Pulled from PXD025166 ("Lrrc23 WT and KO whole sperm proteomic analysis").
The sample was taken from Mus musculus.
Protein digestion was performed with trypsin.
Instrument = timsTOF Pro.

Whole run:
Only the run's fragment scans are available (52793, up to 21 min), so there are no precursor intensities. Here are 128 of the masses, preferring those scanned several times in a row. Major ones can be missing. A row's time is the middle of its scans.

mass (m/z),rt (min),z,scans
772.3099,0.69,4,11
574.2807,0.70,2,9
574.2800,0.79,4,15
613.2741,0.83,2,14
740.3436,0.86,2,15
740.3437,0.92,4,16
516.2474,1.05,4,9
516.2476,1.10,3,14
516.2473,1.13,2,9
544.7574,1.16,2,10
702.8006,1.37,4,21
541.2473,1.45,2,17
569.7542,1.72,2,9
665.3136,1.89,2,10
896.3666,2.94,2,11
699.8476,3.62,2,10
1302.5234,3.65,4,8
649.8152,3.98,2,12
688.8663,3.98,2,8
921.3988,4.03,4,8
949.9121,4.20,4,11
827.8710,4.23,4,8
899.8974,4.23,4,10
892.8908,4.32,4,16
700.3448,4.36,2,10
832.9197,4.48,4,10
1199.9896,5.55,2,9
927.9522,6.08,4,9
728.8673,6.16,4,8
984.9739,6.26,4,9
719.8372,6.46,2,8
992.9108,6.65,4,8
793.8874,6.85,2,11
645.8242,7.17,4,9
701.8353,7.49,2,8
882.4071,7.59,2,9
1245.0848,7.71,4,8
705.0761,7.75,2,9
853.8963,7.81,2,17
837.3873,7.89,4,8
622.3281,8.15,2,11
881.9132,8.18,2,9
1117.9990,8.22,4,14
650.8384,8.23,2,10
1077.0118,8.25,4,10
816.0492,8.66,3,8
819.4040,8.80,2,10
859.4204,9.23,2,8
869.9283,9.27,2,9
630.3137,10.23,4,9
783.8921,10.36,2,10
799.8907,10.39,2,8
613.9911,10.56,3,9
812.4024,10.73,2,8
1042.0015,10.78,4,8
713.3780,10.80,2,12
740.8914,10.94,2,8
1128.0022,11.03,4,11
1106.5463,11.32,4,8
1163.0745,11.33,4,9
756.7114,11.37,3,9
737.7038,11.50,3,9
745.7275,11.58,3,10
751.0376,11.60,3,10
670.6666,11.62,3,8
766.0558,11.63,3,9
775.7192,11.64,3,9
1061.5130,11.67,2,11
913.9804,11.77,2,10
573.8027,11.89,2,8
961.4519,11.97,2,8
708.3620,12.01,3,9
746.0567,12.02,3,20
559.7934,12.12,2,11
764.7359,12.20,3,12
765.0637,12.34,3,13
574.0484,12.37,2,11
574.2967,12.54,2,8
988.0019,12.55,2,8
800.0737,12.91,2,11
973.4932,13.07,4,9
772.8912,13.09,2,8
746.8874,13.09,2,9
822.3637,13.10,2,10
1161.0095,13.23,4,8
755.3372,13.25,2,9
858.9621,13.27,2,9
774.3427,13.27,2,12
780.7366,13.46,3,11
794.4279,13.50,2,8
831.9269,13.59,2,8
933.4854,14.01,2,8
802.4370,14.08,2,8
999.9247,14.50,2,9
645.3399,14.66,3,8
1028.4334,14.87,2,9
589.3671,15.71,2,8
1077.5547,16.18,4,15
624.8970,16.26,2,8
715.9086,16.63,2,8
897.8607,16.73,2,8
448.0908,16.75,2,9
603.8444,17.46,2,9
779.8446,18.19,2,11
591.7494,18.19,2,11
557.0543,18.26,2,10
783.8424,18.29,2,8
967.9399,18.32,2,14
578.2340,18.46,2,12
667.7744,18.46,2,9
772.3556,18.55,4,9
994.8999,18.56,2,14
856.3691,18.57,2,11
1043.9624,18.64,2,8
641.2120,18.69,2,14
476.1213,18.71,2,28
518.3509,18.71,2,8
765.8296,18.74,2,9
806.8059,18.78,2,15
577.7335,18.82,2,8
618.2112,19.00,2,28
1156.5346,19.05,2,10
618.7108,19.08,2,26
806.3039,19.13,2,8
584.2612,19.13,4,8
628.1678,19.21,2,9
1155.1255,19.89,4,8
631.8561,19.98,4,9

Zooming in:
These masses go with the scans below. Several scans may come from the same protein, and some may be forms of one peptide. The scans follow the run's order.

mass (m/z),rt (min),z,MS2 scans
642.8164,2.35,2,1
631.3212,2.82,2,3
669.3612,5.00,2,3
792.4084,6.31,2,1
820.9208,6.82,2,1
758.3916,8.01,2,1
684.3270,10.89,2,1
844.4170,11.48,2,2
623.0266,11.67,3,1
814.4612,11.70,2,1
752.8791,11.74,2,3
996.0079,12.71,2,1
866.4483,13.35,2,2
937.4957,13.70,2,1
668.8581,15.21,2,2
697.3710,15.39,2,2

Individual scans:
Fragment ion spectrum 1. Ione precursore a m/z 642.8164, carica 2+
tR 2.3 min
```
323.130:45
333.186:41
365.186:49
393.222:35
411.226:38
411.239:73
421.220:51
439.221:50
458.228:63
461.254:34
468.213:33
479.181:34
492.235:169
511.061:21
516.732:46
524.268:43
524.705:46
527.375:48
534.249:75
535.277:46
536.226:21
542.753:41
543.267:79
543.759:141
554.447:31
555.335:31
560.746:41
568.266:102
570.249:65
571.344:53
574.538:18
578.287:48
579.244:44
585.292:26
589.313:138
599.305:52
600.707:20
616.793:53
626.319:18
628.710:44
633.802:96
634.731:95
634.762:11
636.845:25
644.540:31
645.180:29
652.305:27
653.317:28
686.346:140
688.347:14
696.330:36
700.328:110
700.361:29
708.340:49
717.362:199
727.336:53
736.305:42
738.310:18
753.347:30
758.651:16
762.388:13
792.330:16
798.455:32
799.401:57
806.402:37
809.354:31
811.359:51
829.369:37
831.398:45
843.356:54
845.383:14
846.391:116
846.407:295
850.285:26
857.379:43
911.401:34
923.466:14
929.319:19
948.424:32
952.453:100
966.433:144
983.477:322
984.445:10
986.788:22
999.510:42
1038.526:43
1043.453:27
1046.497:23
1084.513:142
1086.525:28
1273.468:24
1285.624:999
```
What each peak is: 333.186 -> y3, 421.220 -> b4-H2O, 439.221 -> b4, 461.254 -> y4, 468.213 -> b8-NH3(2+), 492.235 -> y8(2+), 534.249 -> y9-NH3(2+), 542.753 -> y9(2+), 568.266 -> b5, 589.313 -> y5, 599.305 -> y10(2+), 633.802 -> precursor-H2O(2+), 696.330 -> b6, 700.328 -> y6-NH3, 717.362 -> y6, 829.369 -> y7-NH3, 846.407 -> y7, 952.453 -> b8, 966.433 -> y8-NH3, 983.477 -> y8, 1084.513 -> y9
First choice: SLTHEQQQSAR [99%]

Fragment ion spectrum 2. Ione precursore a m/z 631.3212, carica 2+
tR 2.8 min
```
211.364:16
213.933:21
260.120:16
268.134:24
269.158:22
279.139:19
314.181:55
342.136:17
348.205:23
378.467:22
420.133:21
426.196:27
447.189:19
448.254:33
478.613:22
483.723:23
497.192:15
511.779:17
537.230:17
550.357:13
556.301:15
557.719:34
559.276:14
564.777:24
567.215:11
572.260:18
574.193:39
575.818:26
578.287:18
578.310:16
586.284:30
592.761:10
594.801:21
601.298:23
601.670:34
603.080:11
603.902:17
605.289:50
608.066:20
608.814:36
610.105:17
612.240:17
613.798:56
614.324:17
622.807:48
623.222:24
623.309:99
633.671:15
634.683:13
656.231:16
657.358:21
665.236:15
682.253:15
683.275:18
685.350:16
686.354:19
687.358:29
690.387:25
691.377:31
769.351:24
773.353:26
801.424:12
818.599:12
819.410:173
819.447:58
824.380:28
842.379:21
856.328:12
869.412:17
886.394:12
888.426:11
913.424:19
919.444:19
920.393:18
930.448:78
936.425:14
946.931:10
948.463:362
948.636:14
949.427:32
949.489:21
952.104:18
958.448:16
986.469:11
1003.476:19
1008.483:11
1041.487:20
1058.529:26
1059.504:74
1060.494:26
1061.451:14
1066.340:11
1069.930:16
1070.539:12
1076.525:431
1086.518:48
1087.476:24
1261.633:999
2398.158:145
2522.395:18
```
What each peak is: 314.181 -> b2, 426.196 -> b3-NH3, 448.254 -> y4, 559.276 -> y5-H2O, 572.260 -> b4, 622.807 -> precursor-NH3(2+), 657.358 -> a5, 685.350 -> b5, 690.387 -> y6, 801.424 -> y7-H2O, 819.410 -> y7, 930.448 -> y8-H2O, 948.463 -> y8, 986.469 -> b8, 1058.529 -> y9-H2O, 1059.504 -> y9-NH3, 1076.525 -> y9, 1261.633 -> precursor
First choice: K[Carbamidomethyl]QEELETATR [70%] / [Carbamidomethyl]-KQEELETATR [20%]

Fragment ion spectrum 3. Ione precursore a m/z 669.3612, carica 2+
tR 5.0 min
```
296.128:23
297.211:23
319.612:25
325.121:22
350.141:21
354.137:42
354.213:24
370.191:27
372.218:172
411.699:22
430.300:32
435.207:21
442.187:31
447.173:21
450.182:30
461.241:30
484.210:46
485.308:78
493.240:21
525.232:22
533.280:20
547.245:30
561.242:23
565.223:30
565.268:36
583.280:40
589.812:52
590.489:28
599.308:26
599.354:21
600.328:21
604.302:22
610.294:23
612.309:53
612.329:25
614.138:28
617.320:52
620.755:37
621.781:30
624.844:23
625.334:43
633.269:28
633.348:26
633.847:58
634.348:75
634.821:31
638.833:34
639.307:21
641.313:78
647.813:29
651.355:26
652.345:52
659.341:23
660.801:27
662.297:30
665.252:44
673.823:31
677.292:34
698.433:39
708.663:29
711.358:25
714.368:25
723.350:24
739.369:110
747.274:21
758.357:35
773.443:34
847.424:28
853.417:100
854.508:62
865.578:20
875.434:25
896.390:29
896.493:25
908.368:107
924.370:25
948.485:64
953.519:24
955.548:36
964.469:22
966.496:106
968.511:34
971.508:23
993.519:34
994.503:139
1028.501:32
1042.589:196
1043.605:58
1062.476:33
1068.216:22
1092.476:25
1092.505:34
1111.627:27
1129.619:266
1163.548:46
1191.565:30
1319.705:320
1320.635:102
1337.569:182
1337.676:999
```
What each peak is: 354.213 -> y3-H2O, 370.191 -> b8(2+), 372.218 -> y3, 484.210 -> b5, 485.308 -> y4, 565.268 -> b6-H2O, 583.280 -> b6, 599.354 -> y5, 624.844 -> y12-H2O(2+), 625.334 -> y12-NH3(2+), 633.847 -> y12(2+), 634.348 -> y12(2+) 13C, 698.433 -> y6, 739.369 -> b8, 853.417 -> b9, 854.508 -> y8, 948.485 -> b10-H2O, 955.548 -> y9, 966.496 -> b10, 1042.589 -> y10, 1111.627 -> y11-H2O, 1129.619 -> y11
First choice: AHSSTVGVNLPQK [99%]

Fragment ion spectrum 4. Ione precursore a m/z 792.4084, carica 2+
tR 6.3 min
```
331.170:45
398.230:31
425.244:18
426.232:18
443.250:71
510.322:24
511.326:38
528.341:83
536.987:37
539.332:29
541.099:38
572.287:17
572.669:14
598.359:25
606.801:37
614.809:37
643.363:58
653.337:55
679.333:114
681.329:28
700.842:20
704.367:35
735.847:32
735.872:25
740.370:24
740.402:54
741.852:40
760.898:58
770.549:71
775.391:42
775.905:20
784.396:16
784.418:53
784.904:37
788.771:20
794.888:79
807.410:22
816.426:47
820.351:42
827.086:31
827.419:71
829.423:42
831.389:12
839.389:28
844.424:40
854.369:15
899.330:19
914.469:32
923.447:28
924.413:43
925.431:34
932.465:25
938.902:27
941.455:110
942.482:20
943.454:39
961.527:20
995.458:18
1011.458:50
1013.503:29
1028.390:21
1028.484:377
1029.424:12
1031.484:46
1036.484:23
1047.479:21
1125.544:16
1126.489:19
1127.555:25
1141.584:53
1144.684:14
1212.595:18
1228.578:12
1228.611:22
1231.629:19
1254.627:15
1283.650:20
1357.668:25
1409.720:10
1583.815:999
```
What each peak is: 425.244 -> b4-H2O, 443.250 -> b4, 614.809 -> y11(2+), 643.363 -> b6, 653.337 -> y5, 679.333 -> y12(2+), 735.872 -> y13(2+), 740.370 -> y6, 740.402 -> b7-NH3, 827.419 -> y7, 914.469 -> b9-NH3, 923.447 -> y8-H2O, 924.413 -> y8-NH3, 941.455 -> y8, 1011.458 -> y9-NH3, 1028.484 -> y9, 1141.584 -> y10, 1228.611 -> y11, 1254.627 -> b12-H2O, 1357.668 -> y12, 1409.720 -> b13, 1583.815 -> precursor
First choice: LLESISNSSNNIHR [99%]

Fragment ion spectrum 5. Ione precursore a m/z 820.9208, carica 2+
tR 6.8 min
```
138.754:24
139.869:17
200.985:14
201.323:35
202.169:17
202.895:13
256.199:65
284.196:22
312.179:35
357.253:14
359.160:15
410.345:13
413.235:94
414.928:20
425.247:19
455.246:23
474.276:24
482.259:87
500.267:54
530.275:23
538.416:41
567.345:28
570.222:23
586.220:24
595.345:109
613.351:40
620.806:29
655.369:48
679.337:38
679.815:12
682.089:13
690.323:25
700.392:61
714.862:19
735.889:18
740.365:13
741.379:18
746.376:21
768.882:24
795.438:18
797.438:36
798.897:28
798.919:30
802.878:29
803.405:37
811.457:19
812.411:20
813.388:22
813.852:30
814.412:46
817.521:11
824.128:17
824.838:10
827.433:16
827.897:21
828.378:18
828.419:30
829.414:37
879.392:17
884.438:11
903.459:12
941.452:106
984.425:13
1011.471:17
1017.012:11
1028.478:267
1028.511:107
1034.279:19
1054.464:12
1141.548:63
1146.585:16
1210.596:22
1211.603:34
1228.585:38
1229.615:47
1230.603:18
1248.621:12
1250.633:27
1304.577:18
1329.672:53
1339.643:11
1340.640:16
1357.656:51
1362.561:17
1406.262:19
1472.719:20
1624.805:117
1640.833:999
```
Compared with scan 4, this peptide measures about 57.02 Da heavier. Shared peaks include that scan's y6, y8, y9, y11, y12 and y12(2+). Moved by the same mass: that scan's b4 to 500.267, b6 to 700.392.
What each peak is: 256.199 -> a2, 284.196 -> b2, 312.179 -> y2, 413.235 -> b3, 482.259 -> b4-H2O, 500.267 -> b4, 595.345 -> b5-H2O, 613.351 -> b5, 679.337 -> y12(2+), 700.392 -> b6, 740.365 -> y6, 812.411 -> precursor-NH3(2+), 814.412 -> b7, 884.438 -> b8-NH3, 941.452 -> y8, 1011.471 -> y9-NH3, 1028.478 -> y9, 1141.548 -> y10, 1210.596 -> y11-H2O, 1228.585 -> y11, 1329.672 -> b12, 1339.643 -> y12-H2O, 1340.640 -> y12-NH3, 1357.656 -> y12, 1640.833 -> precursor
First choice: [Carbamidomethyl]-LLESISNSSNNIHR [70%]

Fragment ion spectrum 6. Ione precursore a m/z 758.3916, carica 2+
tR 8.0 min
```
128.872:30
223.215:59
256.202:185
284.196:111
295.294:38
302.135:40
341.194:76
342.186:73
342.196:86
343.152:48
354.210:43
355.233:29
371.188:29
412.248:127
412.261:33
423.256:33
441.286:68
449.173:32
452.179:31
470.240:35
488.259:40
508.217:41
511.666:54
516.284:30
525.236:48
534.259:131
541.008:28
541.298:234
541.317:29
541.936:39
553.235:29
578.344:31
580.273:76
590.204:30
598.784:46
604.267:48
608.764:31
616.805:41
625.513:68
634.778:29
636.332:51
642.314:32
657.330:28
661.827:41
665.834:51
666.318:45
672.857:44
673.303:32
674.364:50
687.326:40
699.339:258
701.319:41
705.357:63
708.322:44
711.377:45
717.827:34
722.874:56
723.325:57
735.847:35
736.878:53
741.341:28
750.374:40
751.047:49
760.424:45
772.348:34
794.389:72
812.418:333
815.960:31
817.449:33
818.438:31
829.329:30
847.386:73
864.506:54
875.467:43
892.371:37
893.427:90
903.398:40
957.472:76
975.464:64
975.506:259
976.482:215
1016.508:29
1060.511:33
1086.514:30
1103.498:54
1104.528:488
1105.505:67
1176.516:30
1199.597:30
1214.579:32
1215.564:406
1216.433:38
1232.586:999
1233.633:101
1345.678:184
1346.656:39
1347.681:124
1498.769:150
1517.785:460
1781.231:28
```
What each peak is: 256.202 -> a2, 284.196 -> b2, 341.194 -> y3, 412.261 -> b3, 470.240 -> y4, 534.259 -> internal-LQEY, 541.298 -> b4, 580.273 -> y5-H2O, 616.805 -> y10(2+), 687.326 -> b5-NH3, 699.339 -> y6, 812.418 -> y7, 817.449 -> b6, 957.472 -> y8-H2O, 975.506 -> y8, 1086.514 -> y9-H2O, 1104.528 -> y9, 1214.579 -> y10-H2O, 1215.564 -> y10-NH3, 1232.586 -> y10, 1345.678 -> y11
First choice: [Carbamidomethyl]-ILQEYITQEGHK [80%]

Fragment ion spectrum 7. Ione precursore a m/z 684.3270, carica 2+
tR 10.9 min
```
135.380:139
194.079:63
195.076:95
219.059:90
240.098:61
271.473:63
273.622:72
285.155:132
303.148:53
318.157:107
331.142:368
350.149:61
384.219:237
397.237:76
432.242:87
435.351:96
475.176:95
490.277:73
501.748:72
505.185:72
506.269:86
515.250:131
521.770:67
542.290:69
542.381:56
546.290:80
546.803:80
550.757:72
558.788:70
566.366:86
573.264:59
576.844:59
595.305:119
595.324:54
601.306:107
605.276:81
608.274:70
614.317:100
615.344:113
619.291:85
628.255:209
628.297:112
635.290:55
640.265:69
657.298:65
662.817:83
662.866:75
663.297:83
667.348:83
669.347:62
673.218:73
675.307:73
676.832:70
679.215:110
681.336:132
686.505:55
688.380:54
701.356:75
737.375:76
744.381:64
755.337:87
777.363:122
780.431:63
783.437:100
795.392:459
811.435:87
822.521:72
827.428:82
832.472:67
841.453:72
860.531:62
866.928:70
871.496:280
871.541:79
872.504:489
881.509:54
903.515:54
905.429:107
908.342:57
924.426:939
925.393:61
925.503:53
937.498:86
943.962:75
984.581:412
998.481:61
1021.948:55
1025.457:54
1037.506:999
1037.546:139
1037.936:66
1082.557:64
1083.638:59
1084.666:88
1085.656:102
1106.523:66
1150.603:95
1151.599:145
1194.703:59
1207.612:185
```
What each peak is: 303.148 -> a3, 331.142 -> b3, 432.242 -> y4, 573.264 -> b5, 595.305 -> y5, 755.337 -> b7-H2O, 777.363 -> y7-H2O, 795.392 -> y7, 924.426 -> y8, 1037.506 -> y9, 1106.523 -> b10, 1150.603 -> y10, 1207.612 -> y11
First choice: C[Carbamidomethyl]GLIEEAYGLDK [99%]

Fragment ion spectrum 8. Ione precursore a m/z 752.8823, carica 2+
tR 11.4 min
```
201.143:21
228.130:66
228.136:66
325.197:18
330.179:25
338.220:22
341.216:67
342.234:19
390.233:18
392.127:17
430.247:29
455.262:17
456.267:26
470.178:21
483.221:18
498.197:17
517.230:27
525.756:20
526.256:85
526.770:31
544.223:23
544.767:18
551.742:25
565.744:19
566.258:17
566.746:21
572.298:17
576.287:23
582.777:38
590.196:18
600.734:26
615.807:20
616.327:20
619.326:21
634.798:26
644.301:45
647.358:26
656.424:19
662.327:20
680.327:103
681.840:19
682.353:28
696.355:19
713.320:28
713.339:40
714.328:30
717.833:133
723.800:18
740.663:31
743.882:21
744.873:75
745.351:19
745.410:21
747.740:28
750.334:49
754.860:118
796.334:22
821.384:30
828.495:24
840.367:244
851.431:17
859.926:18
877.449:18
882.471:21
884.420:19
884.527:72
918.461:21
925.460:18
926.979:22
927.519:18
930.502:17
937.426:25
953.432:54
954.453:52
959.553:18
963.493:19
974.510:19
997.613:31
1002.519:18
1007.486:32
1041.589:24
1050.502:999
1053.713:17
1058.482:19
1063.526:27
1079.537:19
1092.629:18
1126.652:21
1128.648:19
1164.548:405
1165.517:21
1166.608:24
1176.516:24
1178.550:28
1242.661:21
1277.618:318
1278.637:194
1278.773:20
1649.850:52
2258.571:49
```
What each peak is: 228.136 -> b2, 341.216 -> b3, 455.262 -> b4, 525.756 -> y8(2+), 582.777 -> y9(2+), 662.327 -> y5-H2O, 680.327 -> y5, 743.882 -> precursor-H2O(2+), 840.367 -> y6, 1050.502 -> y8, 1164.548 -> y9, 1277.618 -> y10
First choice: [Carbamidomethyl]-AVLNPLC[Carbamidomethyl]QVDYR [70%]

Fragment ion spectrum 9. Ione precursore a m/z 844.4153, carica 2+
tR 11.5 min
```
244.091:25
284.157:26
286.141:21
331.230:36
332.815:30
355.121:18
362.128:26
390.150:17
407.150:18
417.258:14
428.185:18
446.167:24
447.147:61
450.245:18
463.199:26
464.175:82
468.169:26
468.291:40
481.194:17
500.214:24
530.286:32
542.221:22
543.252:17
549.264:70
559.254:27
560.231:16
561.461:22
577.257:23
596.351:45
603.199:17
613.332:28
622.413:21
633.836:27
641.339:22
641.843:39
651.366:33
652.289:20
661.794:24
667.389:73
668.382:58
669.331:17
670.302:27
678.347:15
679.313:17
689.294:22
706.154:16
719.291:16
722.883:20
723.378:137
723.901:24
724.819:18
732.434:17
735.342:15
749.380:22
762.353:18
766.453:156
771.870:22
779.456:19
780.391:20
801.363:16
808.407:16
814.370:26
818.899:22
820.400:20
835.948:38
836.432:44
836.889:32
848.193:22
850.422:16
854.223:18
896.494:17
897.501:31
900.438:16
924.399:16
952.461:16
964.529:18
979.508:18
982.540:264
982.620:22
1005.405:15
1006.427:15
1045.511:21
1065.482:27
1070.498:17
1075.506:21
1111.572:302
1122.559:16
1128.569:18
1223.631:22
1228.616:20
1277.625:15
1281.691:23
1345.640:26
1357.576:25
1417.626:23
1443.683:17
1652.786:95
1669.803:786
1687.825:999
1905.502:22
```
What each peak is: 244.091 -> b2, 331.230 -> y3, 407.150 -> b3, 446.167 -> b4-H2O, 447.147 -> b4-NH3, 450.245 -> internal-AQHL, 464.175 -> b4, 468.291 -> y4, 549.264 -> a5, 559.254 -> b5-H2O, 560.231 -> b5-NH3, 577.257 -> b5, 596.351 -> y5, 641.339 -> y12(2+), 667.389 -> y6, 670.302 -> b12-H2O(2+), 679.313 -> b12(2+), 722.883 -> y13(2+), 762.353 -> b14-H2O(2+), 766.453 -> y7, 771.870 -> y14-NH3(2+), 780.391 -> y14(2+), 964.529 -> y9-H2O, 982.540 -> y9, 1111.572 -> y10, 1281.691 -> y12, 1357.576 -> b12, 1687.825 -> precursor
First choice: QDYGLESEVAQHLAK [99%]

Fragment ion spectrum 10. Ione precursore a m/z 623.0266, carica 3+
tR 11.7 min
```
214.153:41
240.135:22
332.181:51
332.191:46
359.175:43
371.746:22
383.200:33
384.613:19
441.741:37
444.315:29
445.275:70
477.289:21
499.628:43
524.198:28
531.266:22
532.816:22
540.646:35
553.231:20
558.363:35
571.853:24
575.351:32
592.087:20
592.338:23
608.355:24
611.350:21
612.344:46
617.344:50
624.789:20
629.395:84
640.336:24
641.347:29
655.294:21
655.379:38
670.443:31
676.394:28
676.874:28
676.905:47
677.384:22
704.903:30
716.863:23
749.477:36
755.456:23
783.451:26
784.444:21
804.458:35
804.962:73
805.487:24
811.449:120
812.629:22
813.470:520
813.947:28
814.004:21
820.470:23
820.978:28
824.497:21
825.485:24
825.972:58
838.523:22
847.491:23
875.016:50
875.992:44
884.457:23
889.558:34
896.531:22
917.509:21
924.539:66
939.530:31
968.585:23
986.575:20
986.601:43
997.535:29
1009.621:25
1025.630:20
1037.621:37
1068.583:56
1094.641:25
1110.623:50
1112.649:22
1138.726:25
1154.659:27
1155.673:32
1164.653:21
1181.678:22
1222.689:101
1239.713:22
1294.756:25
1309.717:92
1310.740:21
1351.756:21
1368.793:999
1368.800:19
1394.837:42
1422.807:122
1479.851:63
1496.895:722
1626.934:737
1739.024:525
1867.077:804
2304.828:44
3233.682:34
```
What each peak is: 214.153 -> a2, 332.191 -> y4, 371.746 -> y8(2+), 445.275 -> y5, 558.363 -> y6, 571.853 -> y11(2+), 617.344 -> precursor-NH3(3+), 629.395 -> y7, 655.379 -> b11(2+), 676.394 -> y13-NH3(2+), 804.458 -> y15-H2O(2+), 804.962 -> y15-NH3(2+), 813.470 -> y15(2+), 825.485 -> b15(2+), 889.558 -> y9, 986.601 -> y10, 1309.717 -> b11, 1351.756 -> y13-NH3, 1368.800 -> y13, 1422.807 -> b12, 1479.851 -> y14-NH3, 1496.895 -> y14, 1739.024 -> y16, 1867.077 -> precursor
First choice: [Carbamidomethyl]-ALEKPERPFLAILGGAK [80%]

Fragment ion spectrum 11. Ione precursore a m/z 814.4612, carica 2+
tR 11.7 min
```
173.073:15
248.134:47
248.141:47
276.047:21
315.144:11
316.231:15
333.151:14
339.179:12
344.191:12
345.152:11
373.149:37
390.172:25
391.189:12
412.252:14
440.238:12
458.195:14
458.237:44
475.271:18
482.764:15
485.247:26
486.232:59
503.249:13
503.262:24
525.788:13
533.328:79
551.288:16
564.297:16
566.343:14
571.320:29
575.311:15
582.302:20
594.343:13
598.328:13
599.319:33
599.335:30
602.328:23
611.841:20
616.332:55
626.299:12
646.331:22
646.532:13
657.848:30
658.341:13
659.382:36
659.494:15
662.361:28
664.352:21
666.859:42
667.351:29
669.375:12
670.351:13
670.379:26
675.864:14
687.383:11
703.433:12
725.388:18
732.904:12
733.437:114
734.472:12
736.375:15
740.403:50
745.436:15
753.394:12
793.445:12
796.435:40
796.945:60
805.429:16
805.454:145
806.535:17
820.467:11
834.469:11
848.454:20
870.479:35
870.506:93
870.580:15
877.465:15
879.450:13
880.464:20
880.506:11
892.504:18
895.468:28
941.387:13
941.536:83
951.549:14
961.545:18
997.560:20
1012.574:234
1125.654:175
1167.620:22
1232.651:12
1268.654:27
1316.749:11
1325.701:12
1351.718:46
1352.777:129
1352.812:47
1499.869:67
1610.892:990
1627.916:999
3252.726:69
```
What each peak is: 248.141 -> a2, 315.144 -> b3-H2O, 333.151 -> b3, 373.149 -> b4-NH3, 390.172 -> b4, 485.247 -> b5-H2O, 486.232 -> b5-NH3, 503.262 -> b5, 533.328 -> y5, 575.311 -> b12-NH3(2+), 598.328 -> b6-H2O, 599.319 -> b6-NH3, 616.332 -> b6, 659.382 -> a7, 669.375 -> b7-H2O, 670.351 -> b7-NH3, 675.864 -> b14-H2O(2+), 687.383 -> b7, 732.904 -> b15-NH3(2+), 733.437 -> y7, 740.403 -> b8-H2O, 805.454 -> precursor-H2O(2+), 870.506 -> y8, 877.465 -> b9-H2O, 895.468 -> b9, 941.536 -> y9, 1012.574 -> y10, 1125.654 -> y11, 1351.718 -> b14-NH3, 1352.777 -> y14, 1499.869 -> y15, 1627.916 -> precursor
First choice: QFGGILAAHSIATTLK [99%]

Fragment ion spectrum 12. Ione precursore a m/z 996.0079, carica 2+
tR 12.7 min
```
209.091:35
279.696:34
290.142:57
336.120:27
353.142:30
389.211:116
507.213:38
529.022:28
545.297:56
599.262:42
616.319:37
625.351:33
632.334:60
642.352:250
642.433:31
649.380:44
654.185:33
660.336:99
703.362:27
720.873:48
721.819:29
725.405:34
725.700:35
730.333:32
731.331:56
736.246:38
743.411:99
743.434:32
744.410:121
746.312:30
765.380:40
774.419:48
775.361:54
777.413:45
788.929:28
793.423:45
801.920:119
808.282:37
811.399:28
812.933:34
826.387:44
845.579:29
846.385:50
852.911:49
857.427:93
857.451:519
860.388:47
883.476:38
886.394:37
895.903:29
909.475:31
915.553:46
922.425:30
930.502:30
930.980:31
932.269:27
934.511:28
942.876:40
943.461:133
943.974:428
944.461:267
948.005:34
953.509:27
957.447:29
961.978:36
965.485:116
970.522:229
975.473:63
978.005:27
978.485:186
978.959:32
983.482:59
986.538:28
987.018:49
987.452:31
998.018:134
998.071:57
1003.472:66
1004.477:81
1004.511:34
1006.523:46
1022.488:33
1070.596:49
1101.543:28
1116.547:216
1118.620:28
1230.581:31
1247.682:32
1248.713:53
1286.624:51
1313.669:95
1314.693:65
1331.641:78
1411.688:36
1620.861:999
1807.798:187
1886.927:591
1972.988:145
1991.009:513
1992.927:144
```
What each peak is: 290.142 -> y2, 353.142 -> b3-H2O, 389.211 -> y3, 545.297 -> y5, 642.352 -> y6, 660.336 -> b6-H2O, 725.405 -> y7-H2O, 743.411 -> y7, 775.361 -> b7-H2O, 801.920 -> y15-H2O(2+), 857.451 -> y8, 922.425 -> b8, 953.509 -> y9-NH3, 970.522 -> y9, 987.018 -> precursor-H2O(2+), 1003.472 -> b9-H2O, 1004.477 -> b9-H2O 13C, 1116.547 -> b10-H2O, 1230.581 -> b11-H2O, 1313.669 -> y12, 1331.641 -> b12-H2O, 1620.861 -> y15, 1991.009 -> precursor
First choice: [Carbamidomethyl]-EPSPPIDEVINTPGVVDR [45%] / E[Carbamidomethyl]PSPPIDEVINTPGVVDR [5%]

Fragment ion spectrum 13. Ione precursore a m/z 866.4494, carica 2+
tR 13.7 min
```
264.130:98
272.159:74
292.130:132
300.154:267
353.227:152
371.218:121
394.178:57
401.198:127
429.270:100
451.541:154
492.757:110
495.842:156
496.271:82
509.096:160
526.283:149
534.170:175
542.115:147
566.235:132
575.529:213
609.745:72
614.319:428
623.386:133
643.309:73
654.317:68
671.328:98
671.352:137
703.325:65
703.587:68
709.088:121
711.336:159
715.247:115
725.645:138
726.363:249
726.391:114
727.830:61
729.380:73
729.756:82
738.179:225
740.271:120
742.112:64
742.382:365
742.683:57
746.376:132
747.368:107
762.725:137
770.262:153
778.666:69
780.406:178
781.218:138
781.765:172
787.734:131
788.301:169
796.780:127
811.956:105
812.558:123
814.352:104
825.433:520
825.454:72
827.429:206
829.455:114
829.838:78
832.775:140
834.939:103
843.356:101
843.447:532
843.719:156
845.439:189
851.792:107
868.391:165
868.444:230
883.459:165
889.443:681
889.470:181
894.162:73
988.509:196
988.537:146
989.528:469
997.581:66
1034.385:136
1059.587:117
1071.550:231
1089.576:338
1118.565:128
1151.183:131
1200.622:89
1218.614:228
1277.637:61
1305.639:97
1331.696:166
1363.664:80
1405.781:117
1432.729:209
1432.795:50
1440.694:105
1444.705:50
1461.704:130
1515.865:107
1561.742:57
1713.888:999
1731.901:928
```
What each peak is: 272.159 -> a2, 300.154 -> b2, 353.227 -> y3-H2O, 401.198 -> b3, 496.271 -> b4-H2O, 614.319 -> y6, 726.363 -> b6-H2O, 742.382 -> y7, 825.433 -> b7-H2O, 843.447 -> b7, 889.443 -> y8, 988.509 -> y9, 1071.550 -> y10-H2O, 1089.576 -> y10, 1118.565 -> b9, 1200.622 -> y11-H2O, 1218.614 -> y11, 1331.696 -> y12, 1432.729 -> y13
First choice: [Carbamidomethyl]-LETLETVFQGEGVPR [50%] / LE[Carbamidomethyl]TLETVFQGEGVPR [20%]

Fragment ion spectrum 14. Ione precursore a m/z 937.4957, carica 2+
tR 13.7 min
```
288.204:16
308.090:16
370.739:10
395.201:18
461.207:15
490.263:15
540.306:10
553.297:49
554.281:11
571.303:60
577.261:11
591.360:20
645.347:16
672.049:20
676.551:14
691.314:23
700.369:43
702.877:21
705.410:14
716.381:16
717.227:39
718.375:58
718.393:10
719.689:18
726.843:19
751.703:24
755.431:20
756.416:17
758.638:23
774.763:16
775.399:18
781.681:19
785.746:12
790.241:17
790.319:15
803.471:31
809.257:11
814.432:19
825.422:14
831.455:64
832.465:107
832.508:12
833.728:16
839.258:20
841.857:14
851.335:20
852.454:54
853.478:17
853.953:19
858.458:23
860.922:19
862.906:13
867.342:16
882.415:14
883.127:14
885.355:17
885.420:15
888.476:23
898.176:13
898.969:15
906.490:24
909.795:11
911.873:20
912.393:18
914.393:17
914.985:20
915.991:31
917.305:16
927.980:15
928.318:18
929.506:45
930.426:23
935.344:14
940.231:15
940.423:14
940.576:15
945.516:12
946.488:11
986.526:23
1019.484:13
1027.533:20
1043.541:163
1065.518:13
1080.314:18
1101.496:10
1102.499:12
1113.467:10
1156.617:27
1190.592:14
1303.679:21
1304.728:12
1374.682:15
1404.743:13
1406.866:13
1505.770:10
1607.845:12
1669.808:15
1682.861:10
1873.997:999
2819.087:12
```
What each peak is: 288.204 -> y2, 553.297 -> b5-H2O, 571.303 -> b5, 700.369 -> b6-H2O, 702.877 -> y13(2+), 718.375 -> b6, 814.432 -> y7-H2O, 831.455 -> b7, 832.465 -> y7, 852.454 -> y16(2+), 888.476 -> b8, 929.506 -> y8, 945.516 -> b9, 986.526 -> y9, 1043.541 -> y10, 1156.617 -> y11, 1303.679 -> y12, 1404.743 -> y13, 1505.770 -> y14, 1682.861 -> b16-NH3, 1873.997 -> precursor
First choice: [Carbamidomethyl]-LPTTTFIGGPENTLSLR [90%]

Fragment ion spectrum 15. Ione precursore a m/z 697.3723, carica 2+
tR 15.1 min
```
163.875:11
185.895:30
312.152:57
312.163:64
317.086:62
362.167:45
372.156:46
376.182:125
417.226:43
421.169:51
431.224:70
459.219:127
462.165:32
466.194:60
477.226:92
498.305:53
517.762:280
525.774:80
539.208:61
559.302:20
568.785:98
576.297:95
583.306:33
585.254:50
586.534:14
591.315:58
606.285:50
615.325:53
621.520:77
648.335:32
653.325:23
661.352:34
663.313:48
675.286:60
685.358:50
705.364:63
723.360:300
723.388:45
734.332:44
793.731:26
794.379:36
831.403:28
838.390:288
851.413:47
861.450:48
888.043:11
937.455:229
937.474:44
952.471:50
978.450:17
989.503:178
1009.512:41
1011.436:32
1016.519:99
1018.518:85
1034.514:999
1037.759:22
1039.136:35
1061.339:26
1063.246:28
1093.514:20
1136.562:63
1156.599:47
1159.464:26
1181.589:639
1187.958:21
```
What each peak is: 312.152 -> internal-PVD, 362.167 -> internal-VDF, 376.182 -> y3, 459.219 -> y4-H2O, 477.226 -> y4, 517.762 -> y9(2+), 576.297 -> y5, 705.364 -> y6-H2O, 723.360 -> y6, 838.390 -> y7, 937.455 -> y8, 1016.519 -> y9-H2O, 1034.514 -> y9, 1181.589 -> y10
First choice: IVFPVDFVTGD[Carbamidomethyl]K [70%]

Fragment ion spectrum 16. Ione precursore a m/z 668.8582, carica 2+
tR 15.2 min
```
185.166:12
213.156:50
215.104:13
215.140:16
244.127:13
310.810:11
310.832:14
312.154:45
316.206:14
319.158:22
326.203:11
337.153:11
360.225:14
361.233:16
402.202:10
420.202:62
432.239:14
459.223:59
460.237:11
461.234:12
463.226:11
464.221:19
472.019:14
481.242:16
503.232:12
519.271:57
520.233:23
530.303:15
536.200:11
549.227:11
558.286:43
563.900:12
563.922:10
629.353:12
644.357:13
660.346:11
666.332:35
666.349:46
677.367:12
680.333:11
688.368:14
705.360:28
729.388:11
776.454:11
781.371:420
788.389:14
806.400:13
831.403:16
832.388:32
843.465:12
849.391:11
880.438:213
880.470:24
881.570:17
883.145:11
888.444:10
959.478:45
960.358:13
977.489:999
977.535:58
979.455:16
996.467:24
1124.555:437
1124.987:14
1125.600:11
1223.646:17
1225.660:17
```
What each peak is: 185.166 -> a2, 213.156 -> b2, 244.127 -> y2-H2O, 312.154 -> internal-PVD, 319.158 -> y3, 360.225 -> b3, 402.202 -> y4-H2O, 420.202 -> y4, 459.223 -> internal-FPVD, 461.234 -> internal-VDFV, 519.271 -> y5, 558.286 -> internal-PVDFV, 660.346 -> precursor-NH3(2+), 666.349 -> y6, 781.371 -> y7, 880.438 -> y8, 959.478 -> y9-H2O, 977.489 -> y9, 1124.555 -> y10, 1223.646 -> y11
First choice: IVFPVDFVTGDK [99%]

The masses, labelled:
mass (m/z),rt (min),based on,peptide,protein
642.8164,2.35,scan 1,SLTHEQQQSAR,Chchd6
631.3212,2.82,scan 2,K[Carbamidomethyl]QEELETATR (site uncertain),Gpd2
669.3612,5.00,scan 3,AHSSTVGVNLPQK,Pgk2
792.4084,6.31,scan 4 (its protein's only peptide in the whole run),LLESISNSSNNIHR,Mael (rests on one peptide)
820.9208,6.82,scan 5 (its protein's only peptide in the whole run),[Carbamidomethyl]-LLESISNSSNNIHR (uncertain),"Mael, if the peptide is right (rests on one peptide)"
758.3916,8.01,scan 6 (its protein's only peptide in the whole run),[Carbamidomethyl]-ILQEYITQEGHK (uncertain),"Ap1m1, if the peptide is right (rests on one peptide)"
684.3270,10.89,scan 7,C[Carbamidomethyl]GLIEEAYGLDK,Kpna6
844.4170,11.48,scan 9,QDYGLESEVAQHLAK,Gpd2
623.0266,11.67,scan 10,[Carbamidomethyl]-ALEKPERPFLAILGGAK (uncertain),"Pgk2, if the peptide is right"
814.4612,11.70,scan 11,QFGGILAAHSIATTLK,Mdh1b
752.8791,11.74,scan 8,[Carbamidomethyl]-AVLNPLC[Carbamidomethyl]QVDYR (uncertain),"Sec23a, if the peptide is right"
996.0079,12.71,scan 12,[Carbamidomethyl]-EPSPPIDEVINTPGVVDR (only a guess),"Kpna6, if the peptide is right"
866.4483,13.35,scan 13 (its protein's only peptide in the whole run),[Carbamidomethyl]-LETLETVFQGEGVPR (only a guess),"Crybg3, if the peptide is right (rests on one peptide)"
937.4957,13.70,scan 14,[Carbamidomethyl]-LPTTTFIGGPENTLSLR,Ogdhl
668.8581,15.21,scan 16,IVFPVDFVTGDK,Pgk2
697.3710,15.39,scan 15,IVFPVDFVTGD[Carbamidomethyl]K (uncertain),"Pgk2, if the peptide is right"

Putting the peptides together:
- Scans 2 and 9: 2 peptides of Glycerol-3-phosphate dehydrogenase, mitochondrial (Gpd2, Q64521). These scans cover residues 485-499 and 588-597 of its 727 residues.
- Scans 3 and 16: 2 peptides of Phosphoglycerate kinase 2 (Pgk2, P09041). These scans cover residues 172-184 and 280-291 of its 417 residues. Scans 10 and 15 may belong here too.